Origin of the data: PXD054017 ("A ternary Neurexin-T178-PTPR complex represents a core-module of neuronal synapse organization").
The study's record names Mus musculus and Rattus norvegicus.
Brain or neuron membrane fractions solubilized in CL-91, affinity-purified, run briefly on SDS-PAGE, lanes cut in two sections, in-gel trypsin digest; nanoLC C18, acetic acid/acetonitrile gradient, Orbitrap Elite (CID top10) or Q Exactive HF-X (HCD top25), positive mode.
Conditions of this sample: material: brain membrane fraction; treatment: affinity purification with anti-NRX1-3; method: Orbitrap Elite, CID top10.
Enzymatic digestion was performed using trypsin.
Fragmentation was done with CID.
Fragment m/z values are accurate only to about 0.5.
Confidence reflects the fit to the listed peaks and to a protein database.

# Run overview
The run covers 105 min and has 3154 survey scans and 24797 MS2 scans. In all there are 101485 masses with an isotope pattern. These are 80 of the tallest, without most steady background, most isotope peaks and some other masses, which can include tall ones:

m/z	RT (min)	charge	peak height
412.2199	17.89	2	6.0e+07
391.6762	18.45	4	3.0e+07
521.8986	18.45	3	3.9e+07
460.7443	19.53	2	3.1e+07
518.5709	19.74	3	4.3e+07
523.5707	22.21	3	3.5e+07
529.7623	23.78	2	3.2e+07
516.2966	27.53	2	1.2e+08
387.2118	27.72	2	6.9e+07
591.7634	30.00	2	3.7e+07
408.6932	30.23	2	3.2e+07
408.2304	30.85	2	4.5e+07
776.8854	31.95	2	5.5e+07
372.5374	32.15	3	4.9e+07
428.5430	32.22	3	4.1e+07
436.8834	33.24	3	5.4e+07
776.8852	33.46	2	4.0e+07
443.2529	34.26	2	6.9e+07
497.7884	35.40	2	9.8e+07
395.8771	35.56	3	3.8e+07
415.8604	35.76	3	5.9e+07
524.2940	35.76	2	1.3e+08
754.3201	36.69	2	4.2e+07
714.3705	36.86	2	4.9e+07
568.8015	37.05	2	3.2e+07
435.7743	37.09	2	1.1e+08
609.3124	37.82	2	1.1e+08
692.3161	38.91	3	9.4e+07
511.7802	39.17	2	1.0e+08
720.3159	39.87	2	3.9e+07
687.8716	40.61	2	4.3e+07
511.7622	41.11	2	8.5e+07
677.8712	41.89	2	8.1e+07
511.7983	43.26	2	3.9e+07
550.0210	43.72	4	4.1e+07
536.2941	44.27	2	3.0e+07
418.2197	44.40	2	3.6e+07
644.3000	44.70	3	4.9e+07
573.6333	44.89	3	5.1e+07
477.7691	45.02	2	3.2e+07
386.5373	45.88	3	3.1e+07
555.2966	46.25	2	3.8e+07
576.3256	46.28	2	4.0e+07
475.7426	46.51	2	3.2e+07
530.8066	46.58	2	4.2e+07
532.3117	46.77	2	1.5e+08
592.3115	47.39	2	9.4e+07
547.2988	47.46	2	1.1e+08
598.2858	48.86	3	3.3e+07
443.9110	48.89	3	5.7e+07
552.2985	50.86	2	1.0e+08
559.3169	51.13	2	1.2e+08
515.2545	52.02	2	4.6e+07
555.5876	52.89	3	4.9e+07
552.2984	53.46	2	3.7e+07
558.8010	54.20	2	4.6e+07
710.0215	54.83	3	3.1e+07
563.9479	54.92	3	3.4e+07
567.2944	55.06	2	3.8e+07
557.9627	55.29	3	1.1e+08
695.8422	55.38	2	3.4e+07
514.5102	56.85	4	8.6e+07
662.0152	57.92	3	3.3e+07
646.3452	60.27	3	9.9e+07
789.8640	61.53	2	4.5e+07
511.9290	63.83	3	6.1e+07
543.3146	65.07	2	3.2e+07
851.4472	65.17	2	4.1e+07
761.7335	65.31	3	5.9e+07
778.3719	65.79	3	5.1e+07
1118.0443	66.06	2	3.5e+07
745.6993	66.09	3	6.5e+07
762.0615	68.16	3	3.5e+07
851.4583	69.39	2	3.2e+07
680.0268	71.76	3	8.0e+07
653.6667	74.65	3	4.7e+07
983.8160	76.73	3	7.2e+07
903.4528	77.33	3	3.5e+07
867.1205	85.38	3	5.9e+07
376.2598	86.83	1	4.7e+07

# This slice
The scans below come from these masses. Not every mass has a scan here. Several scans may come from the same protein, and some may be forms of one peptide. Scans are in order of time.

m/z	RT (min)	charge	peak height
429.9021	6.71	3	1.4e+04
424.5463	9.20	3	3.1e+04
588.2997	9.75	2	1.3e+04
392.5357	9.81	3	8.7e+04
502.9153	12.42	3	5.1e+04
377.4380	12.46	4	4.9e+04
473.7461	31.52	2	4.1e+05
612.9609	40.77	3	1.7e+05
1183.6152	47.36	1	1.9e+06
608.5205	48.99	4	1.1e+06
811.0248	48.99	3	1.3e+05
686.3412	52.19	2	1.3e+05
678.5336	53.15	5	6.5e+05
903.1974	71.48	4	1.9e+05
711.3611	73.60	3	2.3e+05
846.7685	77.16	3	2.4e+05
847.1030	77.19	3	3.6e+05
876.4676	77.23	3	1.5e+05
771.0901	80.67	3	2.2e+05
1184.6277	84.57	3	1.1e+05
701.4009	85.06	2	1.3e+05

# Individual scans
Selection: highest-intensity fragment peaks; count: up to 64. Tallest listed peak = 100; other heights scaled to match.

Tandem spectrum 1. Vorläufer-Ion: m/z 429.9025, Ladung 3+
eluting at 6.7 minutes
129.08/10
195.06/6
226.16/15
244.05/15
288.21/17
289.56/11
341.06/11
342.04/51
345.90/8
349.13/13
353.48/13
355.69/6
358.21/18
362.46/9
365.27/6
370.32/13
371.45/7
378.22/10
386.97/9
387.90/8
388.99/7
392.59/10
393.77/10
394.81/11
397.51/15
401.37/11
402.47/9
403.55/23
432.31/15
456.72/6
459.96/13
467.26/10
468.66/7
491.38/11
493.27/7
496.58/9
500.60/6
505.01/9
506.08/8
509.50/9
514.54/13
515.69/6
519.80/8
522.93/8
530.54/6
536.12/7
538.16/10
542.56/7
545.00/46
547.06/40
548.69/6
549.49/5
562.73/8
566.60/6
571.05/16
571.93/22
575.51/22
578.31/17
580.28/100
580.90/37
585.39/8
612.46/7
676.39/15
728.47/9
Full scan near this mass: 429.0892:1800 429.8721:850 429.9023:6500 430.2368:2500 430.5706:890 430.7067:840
Fragment assignments: 226.16 [y2-H2O] | 362.46 [b7-H2O++] | 370.32 [b4] | 432.31 [y4] | 459.96 [y8++] | 467.26 [b5-NH3] | 509.50 [y9++] | 522.93 [b10++] | 545.00 [y10++] | 580.28 [y11++] | 612.46 [b6] | 676.39 [y6]
Peptide candidates:
1. KAAVNKEDTSPK (prob. 0.99)
From: a variant or close relative of Ral GTPase-activating protein subunit alpha-1 (Ralgapa1, Q6GYP7)

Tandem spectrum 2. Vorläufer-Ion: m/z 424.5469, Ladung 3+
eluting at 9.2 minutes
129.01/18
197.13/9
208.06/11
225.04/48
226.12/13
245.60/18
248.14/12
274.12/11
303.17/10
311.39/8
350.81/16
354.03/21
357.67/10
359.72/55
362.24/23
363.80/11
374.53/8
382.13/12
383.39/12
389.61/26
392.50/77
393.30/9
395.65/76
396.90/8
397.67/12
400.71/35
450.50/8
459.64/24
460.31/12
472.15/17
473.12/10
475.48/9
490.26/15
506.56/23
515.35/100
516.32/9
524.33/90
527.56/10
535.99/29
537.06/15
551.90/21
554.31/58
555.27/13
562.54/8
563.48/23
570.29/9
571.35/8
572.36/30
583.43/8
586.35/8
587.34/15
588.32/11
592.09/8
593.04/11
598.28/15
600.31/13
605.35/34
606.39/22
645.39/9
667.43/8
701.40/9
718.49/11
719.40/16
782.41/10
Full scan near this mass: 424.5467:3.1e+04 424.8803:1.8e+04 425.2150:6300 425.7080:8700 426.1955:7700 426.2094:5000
Fragment assignments: 197.13 [a2] | 225.04 [b2] | 303.17 [y5++] | 354.03 [b3] | 359.72 [y6++] | 362.24 [y3] | 395.65 [y10+++] | 490.26 [y4] | 506.56 [b9++] | 524.33 [y9++] | 554.31 [b5] | 555.27 [b5 M+1] | 563.48 [b10++] | 593.04 [y10++] | 605.35 [y5] | 667.43 [b6] | 718.49 [y6] | 782.41 [b7]
Peptide candidates:
1. SHEAELDKTNK (prob. 0.99)
From: Rho GTPase-activating protein 26 (Arhgap26, Q6ZQ82)

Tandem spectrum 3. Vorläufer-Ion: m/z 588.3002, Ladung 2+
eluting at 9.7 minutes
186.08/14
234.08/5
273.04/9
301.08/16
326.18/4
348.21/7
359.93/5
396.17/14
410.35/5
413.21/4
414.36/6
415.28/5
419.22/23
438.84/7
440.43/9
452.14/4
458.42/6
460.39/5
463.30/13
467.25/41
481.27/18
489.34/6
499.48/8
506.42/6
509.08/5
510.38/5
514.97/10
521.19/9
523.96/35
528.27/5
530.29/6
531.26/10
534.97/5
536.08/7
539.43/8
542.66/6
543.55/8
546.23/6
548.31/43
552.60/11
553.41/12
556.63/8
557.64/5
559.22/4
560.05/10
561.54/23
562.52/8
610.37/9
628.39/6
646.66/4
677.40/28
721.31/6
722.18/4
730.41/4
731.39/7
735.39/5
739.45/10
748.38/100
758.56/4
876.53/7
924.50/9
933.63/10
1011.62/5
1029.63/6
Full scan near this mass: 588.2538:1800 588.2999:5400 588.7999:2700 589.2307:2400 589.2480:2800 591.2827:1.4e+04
Fragment assignments: 234.08 [y2] | 348.21 [y3] | 410.35 [b4-H2O] | 419.22 [y4] | 438.84 [y8++] | 467.25 [y9++] | 481.27 [b5-H2O] | 514.97 [y10-H2O++] | 523.96 [y10++] | 530.29 [y5-H2O] | 531.26 [y5-NH3] | 548.31 [y5] | 610.37 [b6-H2O] | 628.39 [b6] | 677.40 [y6] | 730.41 [y7-H2O] | 731.39 [y7-NH3] | 739.45 [b7-H2O] | 748.38 [y7] | 876.53 [y8] | 924.50 [b9-H2O] | 933.63 [y9] | 1011.62 [b10-H2O]
Peptide candidates:
1. ELGKAEEANSK (prob. 0.99)
From: Liprin-alpha-3 (Ppfia3, P60469)

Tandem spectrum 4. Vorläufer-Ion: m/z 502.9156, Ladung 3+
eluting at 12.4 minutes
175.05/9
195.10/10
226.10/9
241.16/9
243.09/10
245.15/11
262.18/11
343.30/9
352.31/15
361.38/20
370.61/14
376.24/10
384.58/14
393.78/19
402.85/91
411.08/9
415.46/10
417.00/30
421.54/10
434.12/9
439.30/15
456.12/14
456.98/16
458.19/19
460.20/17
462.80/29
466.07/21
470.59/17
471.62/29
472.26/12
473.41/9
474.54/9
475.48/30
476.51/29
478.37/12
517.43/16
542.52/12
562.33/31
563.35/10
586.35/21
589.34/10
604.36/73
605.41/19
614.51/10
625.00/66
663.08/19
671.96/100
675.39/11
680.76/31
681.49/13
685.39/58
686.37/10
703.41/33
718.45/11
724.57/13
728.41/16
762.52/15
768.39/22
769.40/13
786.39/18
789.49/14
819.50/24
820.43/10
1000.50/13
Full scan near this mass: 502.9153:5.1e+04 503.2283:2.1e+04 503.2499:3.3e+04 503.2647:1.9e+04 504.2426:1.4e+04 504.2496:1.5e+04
Fragment assignments: 241.16 [b2-H2O] | 245.15 [y2-NH3 or y4++] | 262.18 [y2] | 352.31 [b6++ or y6++] | 361.38 [y3] | 402.85 [y7++ or b7++] | 417.00 [y11+++] | 460.20 [y8++ or y12+++] | 517.43 [y9++] | 586.35 [y5-H2O] | 604.36 [y5] | 605.41 [y5 M+1] | 625.00 [y11++] | 671.96 [b12-H2O++] | 680.76 [b12++] | 703.41 [y6 or b6]
Peptide candidates:
1. EESKNDTVDKVDK (prob. 0.99)
From: Ral GTPase-activating protein subunit alpha-1 (Ralgapa1, Q6GYP7)

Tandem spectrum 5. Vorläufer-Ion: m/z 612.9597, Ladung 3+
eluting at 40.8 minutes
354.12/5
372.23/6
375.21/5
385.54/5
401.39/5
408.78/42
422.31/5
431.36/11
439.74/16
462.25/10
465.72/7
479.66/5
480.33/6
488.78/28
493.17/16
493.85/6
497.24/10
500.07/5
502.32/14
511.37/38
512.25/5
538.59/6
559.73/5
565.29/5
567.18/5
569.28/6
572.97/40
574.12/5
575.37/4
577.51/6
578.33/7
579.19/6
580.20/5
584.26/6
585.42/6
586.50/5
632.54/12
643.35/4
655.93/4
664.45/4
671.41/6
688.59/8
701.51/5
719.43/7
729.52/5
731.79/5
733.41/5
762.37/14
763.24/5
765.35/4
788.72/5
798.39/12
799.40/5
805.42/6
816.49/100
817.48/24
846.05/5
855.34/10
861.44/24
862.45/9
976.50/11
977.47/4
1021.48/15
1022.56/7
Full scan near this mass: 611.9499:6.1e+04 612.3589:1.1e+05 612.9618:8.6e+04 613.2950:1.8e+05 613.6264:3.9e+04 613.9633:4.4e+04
Fragment assignments: 375.21 [y3] | 408.78 [y8++] | 431.36 [b8++] | 462.25 [y4] | 488.78 [y9++] | 502.32 [b9-H2O++] | 511.37 [b9++] | 575.37 [y5] | 688.59 [b13++ or y13-H2O++] | 719.43 [y7] | 762.37 [b7] | 763.24 [b7 M+1] | 798.39 [y15++] | 816.49 [y8] | 817.48 [y8 M+1] | 855.34 [y16++] | 861.44 [b8] | 862.45 [b8 M+1] | 976.50 [y9] | 977.47 [y9 M+1] | 1021.48 [b9] | 1022.56 [b9 M+1]
Peptide candidates:
1. KLDSTGC(cam)VC(cam)PSGLSPMK (prob. 0.99)
From: Astrotactin-1 (Astn1, Q61137)

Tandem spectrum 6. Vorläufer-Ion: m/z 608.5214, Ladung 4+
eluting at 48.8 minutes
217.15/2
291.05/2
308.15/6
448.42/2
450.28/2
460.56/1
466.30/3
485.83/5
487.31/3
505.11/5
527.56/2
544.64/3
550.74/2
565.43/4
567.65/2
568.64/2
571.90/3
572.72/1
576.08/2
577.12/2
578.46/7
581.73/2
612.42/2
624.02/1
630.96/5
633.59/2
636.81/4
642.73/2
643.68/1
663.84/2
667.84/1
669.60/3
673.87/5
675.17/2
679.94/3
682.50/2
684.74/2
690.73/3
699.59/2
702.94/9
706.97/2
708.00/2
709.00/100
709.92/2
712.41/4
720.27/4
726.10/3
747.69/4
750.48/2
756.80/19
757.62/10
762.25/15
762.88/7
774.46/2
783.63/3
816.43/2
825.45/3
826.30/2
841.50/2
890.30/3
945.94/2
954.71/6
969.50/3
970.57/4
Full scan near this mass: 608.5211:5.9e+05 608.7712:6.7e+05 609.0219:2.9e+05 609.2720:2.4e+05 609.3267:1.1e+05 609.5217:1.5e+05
Fragment assignments: 308.15 [b2] | 466.30 [y4] | 485.83 [y8++] | 565.43 [y5] | 578.46 [y10++] | 702.94 [y18-H2O+++] | 712.41 [y6] | 762.25 [y19+++] | 825.45 [y14++] | 841.50 [y7] | 954.71 [y16++] | 970.57 [y8]
Peptide candidates:
1. FC(cam)SEEEHPMEGKEEFVATFK (prob. 0.99)
From: Neurexin 2 (Nrxn2, A0ABK0LJ01, Rattus norvegicus)

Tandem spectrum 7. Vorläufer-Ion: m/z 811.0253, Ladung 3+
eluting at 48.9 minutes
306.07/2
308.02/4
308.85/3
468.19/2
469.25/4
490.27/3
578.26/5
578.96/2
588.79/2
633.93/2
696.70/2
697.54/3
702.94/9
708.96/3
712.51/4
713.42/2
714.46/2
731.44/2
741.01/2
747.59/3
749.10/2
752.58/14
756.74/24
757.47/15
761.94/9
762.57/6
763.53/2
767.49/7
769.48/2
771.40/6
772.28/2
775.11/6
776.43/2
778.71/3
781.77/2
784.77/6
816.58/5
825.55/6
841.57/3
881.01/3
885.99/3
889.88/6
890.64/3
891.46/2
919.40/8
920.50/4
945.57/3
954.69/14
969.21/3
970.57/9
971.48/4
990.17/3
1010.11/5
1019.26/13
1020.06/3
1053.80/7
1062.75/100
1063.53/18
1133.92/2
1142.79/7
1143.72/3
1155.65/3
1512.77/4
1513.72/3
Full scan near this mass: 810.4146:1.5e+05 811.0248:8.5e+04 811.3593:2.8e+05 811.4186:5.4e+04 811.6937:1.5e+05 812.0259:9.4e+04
Same neutral mass as scan 6, at another charge and at about the same time. The peaks in common include scan 6's b2, y6, y7, y8, y14++ and y16++.
Fragment assignments: 308.02 [b2] | 702.94 [y18-H2O+++] | 712.51 [y6] | 731.44 [b12++] | 825.55 [y14++] | 841.57 [y7] | 919.40 [b7] | 920.50 [b7 M+1] | 954.69 [y16++] | 970.57 [y8] | 971.48 [y8 M+1] | 1019.26 [y17++ or b17++] | 1062.75 [y18++] | 1155.65 [y10] | 1512.77 [y13] | 1513.72 [y13 M+1]
Peptide candidates:
1. FC(cam)SEEEHPMEGKEEFVATFK (prob. 0.99)
From: Neurexin 2 (Nrxn2, A0ABK0LJ01, Rattus norvegicus)

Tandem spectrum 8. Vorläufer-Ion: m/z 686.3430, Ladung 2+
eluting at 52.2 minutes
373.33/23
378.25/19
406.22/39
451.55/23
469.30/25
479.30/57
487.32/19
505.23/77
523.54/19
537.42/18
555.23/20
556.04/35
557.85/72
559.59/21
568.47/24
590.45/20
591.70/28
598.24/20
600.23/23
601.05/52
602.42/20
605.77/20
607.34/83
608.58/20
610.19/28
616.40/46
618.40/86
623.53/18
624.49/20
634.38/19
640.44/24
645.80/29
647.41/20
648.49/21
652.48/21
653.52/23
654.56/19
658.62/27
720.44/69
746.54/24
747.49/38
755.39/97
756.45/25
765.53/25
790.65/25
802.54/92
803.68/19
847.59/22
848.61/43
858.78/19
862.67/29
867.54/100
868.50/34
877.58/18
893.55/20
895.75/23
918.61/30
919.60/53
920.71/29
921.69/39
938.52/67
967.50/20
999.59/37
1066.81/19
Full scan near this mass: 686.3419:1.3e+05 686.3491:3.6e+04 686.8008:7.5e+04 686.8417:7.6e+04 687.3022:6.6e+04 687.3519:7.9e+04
Fragment assignments: 406.22 [a4] | 479.30 [y4] | 487.32 [b5-H2O] | 505.23 [b5] | 607.34 [y5] | 634.38 [b6-H2O] | 720.44 [y6] | 765.53 [b7] | 867.54 [y7] | 868.50 [y7 M+1] | 893.55 [b8] | 938.52 [y8]
Peptide candidates:
1. MSSQAFLQFQGK (prob. 0.99)
From: Ral GTPase-activating protein subunit alpha-1 (Ralgapa1, Q6GYP7)

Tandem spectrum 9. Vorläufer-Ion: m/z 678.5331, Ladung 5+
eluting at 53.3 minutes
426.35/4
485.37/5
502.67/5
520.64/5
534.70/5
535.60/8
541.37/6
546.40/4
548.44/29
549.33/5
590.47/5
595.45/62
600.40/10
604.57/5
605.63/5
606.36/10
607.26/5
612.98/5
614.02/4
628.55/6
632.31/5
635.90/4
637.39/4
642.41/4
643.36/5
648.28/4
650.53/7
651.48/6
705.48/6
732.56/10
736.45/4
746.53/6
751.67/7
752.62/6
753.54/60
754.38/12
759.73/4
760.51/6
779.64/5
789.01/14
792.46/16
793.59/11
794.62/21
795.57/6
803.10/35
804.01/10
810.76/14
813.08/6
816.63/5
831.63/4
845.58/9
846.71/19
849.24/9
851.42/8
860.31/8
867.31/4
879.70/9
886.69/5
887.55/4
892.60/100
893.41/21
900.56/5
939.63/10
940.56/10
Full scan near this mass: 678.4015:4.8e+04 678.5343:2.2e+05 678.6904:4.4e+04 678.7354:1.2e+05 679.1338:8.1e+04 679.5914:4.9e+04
Fragment assignments: 595.45 [y15+++] | 753.54 [b14++] | 803.10 [b15++] | 846.71 [y22+++] | 879.70 [y23+++] | 892.60 [y15++]
Peptide candidates:
1. SSHLPTEVTEKPQAVPVSFEFSEAKDENER isolated at M+1 (prob. 0.50)
2. SSHLPTEVTEKPQAVPVSFEFSEAKDEN(deam)ER (prob. 0.15)
The extra dalton could be deamidation or an isotope peak.
From: Microtubule-associated protein 1B (Map1b, P14873), if the peptide is right

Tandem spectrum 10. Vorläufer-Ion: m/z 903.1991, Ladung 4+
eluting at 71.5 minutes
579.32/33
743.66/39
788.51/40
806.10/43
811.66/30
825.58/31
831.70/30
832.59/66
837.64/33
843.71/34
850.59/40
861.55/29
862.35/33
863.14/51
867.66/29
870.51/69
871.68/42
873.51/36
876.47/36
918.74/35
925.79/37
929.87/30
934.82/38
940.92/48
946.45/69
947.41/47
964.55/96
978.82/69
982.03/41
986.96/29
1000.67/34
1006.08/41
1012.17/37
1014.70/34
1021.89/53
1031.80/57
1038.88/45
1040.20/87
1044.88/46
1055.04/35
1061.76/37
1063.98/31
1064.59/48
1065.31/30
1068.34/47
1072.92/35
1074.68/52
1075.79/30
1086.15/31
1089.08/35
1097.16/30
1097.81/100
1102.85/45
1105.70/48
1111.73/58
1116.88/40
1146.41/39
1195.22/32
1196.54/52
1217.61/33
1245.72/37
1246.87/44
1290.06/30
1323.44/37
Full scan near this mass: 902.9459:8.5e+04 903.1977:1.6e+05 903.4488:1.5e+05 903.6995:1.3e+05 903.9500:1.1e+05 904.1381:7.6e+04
Fragment assignments: none made
Peptide candidates: unassigned

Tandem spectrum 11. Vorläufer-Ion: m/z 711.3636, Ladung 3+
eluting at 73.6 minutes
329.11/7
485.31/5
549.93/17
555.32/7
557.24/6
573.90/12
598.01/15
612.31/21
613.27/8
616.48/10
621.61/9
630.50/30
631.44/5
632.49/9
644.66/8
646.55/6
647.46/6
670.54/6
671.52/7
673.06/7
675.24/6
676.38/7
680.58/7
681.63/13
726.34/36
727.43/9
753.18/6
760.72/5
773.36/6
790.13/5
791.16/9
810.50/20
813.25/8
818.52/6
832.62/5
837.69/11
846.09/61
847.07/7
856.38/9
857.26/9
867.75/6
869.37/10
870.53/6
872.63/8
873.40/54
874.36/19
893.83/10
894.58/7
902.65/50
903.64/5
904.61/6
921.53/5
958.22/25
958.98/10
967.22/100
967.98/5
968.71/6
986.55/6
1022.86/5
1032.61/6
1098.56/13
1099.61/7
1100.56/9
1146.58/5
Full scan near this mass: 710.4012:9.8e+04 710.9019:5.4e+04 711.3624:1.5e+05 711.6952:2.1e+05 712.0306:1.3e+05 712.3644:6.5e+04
Fragment assignments: 329.11 [b3] | 555.32 [y5] | 573.90 [b10++] | 612.31 [y6] | 613.27 [y6 M+1] | 630.50 [b11++] | 632.49 [y11++] | 726.34 [y7] | 727.43 [y7 M+1] | 810.50 [y14++] | 846.09 [y15++] | 856.38 [y8-NH3] | 869.37 [b8] | 870.53 [b8 M+1] | 873.40 [y8] | 874.36 [y8 M+1] | 902.65 [y16++] | 921.53 [b16++] | 958.22 [y17-H2O++] | 967.22 [y17++] | 986.55 [y9] | 1032.61 [b9] | 1100.56 [y10] | 1146.58 [b10]
Peptide candidates:
1. AQEIADKIYNLFNGYTSGK (prob. 0.99)
From: Astrotactin-1 (Astn1, Q61137)

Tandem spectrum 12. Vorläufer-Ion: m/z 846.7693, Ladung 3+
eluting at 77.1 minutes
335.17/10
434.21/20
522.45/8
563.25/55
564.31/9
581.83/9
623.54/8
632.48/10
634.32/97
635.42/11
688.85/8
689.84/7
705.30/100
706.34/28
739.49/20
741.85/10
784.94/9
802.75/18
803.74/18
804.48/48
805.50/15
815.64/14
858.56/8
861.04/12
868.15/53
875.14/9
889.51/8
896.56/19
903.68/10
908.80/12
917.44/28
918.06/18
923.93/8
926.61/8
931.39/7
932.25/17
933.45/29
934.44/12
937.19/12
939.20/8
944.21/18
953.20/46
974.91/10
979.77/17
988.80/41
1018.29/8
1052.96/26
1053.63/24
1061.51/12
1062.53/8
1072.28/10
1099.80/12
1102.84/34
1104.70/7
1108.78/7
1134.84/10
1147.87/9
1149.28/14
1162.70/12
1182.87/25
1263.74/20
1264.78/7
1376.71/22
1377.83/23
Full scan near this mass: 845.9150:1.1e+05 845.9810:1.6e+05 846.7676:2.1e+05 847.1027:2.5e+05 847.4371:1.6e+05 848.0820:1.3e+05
Fragment assignments: 335.17 [y2] | 434.21 [y3] | 563.25 [y4] | 564.31 [y4 M+1] | 581.83 [y10++] | 623.54 [b11-H2O++] | 632.48 [b11++] | 634.32 [y5] | 635.42 [y5 M+1] | 688.85 [b12++] | 705.30 [y6] | 706.34 [y6 M+1] | 739.49 [b13++] | 804.48 [y7] | 805.50 [y7 M+1] | 868.15 [b15++] | 917.44 [b16++] | 931.39 [b8-NH3] | 933.45 [y8] | 934.44 [y8 M+1] | 944.21 [b17-H2O++] | 953.20 [b17++] | 988.80 [b18++] | 1052.96 [b19++] | 1061.51 [y9] | 1062.53 [y9 M+1] | 1099.80 [y19++] | 1102.84 [b20++] | 1149.28 [y20++] | 1182.87 [b21++] | 1263.74 [b11] | 1264.78 [b11 M+1] | 1376.71 [b12] | 1377.83 [b12 M+1]
Peptide candidates:
1. LQVLELDHVSEITQEVAAEVC(cam)R (prob. 0.99)
From: F-box only protein 41 (Fbxo41, Q6NS60)

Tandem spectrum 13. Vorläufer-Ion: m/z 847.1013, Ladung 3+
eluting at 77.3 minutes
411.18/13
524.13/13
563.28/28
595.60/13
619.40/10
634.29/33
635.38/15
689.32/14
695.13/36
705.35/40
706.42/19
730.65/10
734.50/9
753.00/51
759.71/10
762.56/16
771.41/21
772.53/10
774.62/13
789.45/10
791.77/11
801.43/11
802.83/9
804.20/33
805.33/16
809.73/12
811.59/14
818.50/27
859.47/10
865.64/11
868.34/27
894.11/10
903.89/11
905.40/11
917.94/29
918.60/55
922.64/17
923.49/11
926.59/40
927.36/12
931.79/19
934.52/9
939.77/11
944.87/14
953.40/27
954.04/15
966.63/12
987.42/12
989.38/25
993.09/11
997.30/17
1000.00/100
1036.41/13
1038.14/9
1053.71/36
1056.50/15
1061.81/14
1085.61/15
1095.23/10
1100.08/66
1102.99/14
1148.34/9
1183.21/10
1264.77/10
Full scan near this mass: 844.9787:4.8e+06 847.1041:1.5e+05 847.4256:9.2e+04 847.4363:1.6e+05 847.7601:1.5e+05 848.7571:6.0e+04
Fragment assignments: none made
Peptide candidates: unknown

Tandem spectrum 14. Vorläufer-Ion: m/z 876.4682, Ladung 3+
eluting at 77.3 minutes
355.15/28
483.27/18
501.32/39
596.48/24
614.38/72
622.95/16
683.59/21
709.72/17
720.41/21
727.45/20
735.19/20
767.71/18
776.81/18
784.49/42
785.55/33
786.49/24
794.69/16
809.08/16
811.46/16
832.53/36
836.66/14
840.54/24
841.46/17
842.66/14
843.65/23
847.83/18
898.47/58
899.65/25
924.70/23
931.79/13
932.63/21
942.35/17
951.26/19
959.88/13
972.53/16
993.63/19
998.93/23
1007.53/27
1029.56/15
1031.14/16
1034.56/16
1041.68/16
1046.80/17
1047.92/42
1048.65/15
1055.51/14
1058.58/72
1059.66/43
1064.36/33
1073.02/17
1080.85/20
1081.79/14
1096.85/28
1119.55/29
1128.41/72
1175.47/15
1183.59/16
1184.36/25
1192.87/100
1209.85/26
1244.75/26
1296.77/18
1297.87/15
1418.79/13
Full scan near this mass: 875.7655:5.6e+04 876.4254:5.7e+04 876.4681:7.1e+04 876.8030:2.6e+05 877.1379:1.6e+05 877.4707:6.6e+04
Fragment assignments: 483.27 [y4-H2O or b5] | 501.32 [y4] | 596.48 [b6] | 614.38 [y5] | 622.95 [y10++] | 683.59 [b7 or b14-H2O++] | 727.45 [y6] | 784.49 [y7] | 811.46 [b8] | 843.65 [y15-H2O++] | 898.47 [y8] | 899.65 [y8 M+1] | 924.70 [b9] | 951.26 [b18++] | 1007.53 [b19++ or y18-H2O++] | 1058.58 [y9] | 1059.66 [y9 M+1] | 1064.36 [b20++] | 1073.02 [y19++] | 1128.41 [b21++] | 1192.87 [b22++] | 1209.85 [b12] | 1244.75 [y10] | 1296.77 [b13] | 1297.87 [b13 M+1] | 1418.79 [y12]
Peptide candidates:
1. KAGLILSQLGDLSSWC(cam)NGLLQEPK (prob. 0.99)
From: Astrotactin-1 (Astn1, Q61137)

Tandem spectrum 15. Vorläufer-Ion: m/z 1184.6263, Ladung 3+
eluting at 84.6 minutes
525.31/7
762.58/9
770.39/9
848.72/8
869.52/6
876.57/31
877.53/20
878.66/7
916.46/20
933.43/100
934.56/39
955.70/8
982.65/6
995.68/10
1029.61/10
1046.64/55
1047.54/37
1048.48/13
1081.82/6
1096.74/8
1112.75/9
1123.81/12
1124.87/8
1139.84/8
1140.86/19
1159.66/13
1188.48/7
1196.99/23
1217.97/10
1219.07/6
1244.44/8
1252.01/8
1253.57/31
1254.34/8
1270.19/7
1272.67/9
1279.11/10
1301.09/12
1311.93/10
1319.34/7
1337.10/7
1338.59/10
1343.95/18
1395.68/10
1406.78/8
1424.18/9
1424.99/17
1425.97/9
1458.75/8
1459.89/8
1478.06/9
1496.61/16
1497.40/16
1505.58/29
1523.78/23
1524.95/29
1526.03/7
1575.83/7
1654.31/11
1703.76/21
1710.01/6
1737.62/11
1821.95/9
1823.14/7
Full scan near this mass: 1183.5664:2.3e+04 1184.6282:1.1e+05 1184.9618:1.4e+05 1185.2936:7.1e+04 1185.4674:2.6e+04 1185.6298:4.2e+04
Fragment assignments: 525.31 [b6-H2O] | 762.58 [y6] | 848.72 [b9-H2O] | 876.57 [y7] | 877.53 [y7 M+1] | 916.46 [y8-NH3] | 933.43 [y8] | 934.56 [y8 M+1] | 955.70 [b19++] | 995.68 [b10] | 1029.61 [y9-NH3] | 1046.64 [y9] | 1047.54 [y9 M+1] | 1123.81 [b11] | 1124.87 [b11 M+1] | 1140.86 [b23++] | 1159.66 [y10] | 1188.48 [b24-H2O++] | 1253.57 [b25++] | 1270.19 [y24-H2O++] | 1272.67 [y11] | 1279.11 [y24++] | 1311.93 [b13] | 1343.95 [y12 or y25++] | 1406.78 [b14-H2O] | 1424.99 [b14] | 1425.97 [b14 M+1] | 1458.75 [y13] | 1459.89 [y13 M+1] | 1496.61 [y28-H2O++] | 1505.58 [y28++] | 1523.78 [b15 or b30-H2O++] | 1654.31 [b32++] | 1703.76 [b33++] | 1710.01 [b17]
Peptide candidates:
1. LAETGAPLLEQGMIVGQ(deam)LSLADALIIGNC(cam)NNQVK (prob. 0.80)
From: Protein SCAI (Scai, Q8C8N2), if the peptide is right

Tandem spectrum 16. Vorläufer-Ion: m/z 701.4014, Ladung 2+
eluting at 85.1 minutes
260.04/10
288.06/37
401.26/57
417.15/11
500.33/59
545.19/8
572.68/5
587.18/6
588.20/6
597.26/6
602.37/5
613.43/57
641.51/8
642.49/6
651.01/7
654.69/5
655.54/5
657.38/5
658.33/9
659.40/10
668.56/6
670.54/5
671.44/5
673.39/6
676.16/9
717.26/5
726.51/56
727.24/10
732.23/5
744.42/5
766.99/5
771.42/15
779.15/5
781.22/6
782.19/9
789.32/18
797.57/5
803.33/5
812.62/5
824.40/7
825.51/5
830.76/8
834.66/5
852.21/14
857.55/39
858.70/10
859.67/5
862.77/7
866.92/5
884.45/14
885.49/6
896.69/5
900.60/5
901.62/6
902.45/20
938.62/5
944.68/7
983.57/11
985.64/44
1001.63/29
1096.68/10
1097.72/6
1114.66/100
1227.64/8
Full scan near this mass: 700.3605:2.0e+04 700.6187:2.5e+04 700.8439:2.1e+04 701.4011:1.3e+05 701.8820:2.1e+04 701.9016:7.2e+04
Fragment assignments: 260.04 [a2] | 288.06 [b2 or y2] | 401.26 [y3] | 417.15 [b3] | 500.33 [y4] | 545.19 [b4] | 613.43 [y5] | 651.01 [y10++] | 658.33 [b5-H2O] | 676.16 [b5] | 726.51 [y6] | 771.42 [b6-H2O] | 789.32 [b6] | 857.55 [y7] | 858.70 [y7 M+1] | 884.45 [b7-H2O] | 902.45 [b7] | 983.57 [b8-H2O] | 985.64 [y8] | 1001.63 [b8] | 1096.68 [y9-H2O] | 1114.66 [y9] | 1227.64 [b10]
Peptide candidates:
1. TWEQMLLVLLR (prob. 0.99)
From: Ral GTPase-activating protein subunit alpha-1 (Ralgapa1, Q6GYP7)

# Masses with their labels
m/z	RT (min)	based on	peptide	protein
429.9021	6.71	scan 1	KAAVNKEDTSPK	a variant or close relative of Ralgapa1
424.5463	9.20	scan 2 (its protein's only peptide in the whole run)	SHEAELDKTNK	Arhgap26 (rests on one peptide)
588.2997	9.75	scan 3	ELGKAEEANSK	Ppfia3
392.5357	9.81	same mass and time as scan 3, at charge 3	ELGKAEEANSK	Ppfia3
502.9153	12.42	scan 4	EESKNDTVDKVDK	Ralgapa1
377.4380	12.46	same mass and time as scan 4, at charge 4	EESKNDTVDKVDK	Ralgapa1
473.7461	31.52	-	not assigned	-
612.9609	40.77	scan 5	KLDSTGC(cam)VC(cam)PSGLSPMK	Astn1
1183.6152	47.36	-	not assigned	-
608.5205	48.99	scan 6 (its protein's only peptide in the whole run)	FC(cam)SEEEHPMEGKEEFVATFK	Nrxn2 (rests on one peptide)
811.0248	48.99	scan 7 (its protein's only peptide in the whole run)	FC(cam)SEEEHPMEGKEEFVATFK	Nrxn2 (rests on one peptide)
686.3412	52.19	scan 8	MSSQAFLQFQGK	Ralgapa1
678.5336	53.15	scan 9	SSHLPTEVTEKPQAVPVSFEFSEAKDENER isolated at M+1 (only a guess)	Map1b, if the peptide is right
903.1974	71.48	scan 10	not assigned	-
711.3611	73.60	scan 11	AQEIADKIYNLFNGYTSGK	Astn1
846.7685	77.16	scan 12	LQVLELDHVSEITQEVAAEVC(cam)R	Fbxo41
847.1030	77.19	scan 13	not assigned	-
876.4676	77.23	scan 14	KAGLILSQLGDLSSWC(cam)NGLLQEPK	Astn1
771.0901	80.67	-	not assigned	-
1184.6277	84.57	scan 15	LAETGAPLLEQGMIVGQ(deam)LSLADALIIGNC(cam)NNQVK (uncertain)	Scai, if the peptide is right
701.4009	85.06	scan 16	TWEQMLLVLLR	Ralgapa1

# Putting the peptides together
- Scans 1, 4, 8 and 16: 4 peptides of Ral GTPase-activating protein subunit alpha-1 (Ralgapa1, Q6GYP7) or of its close relatives.
- Scans 5, 11 and 14: 3 peptides of Astrotactin-1 (Astn1, Q61137). These scans cover residues 630-646, 1161-1179 and 1225-1248 of its 1302 residues.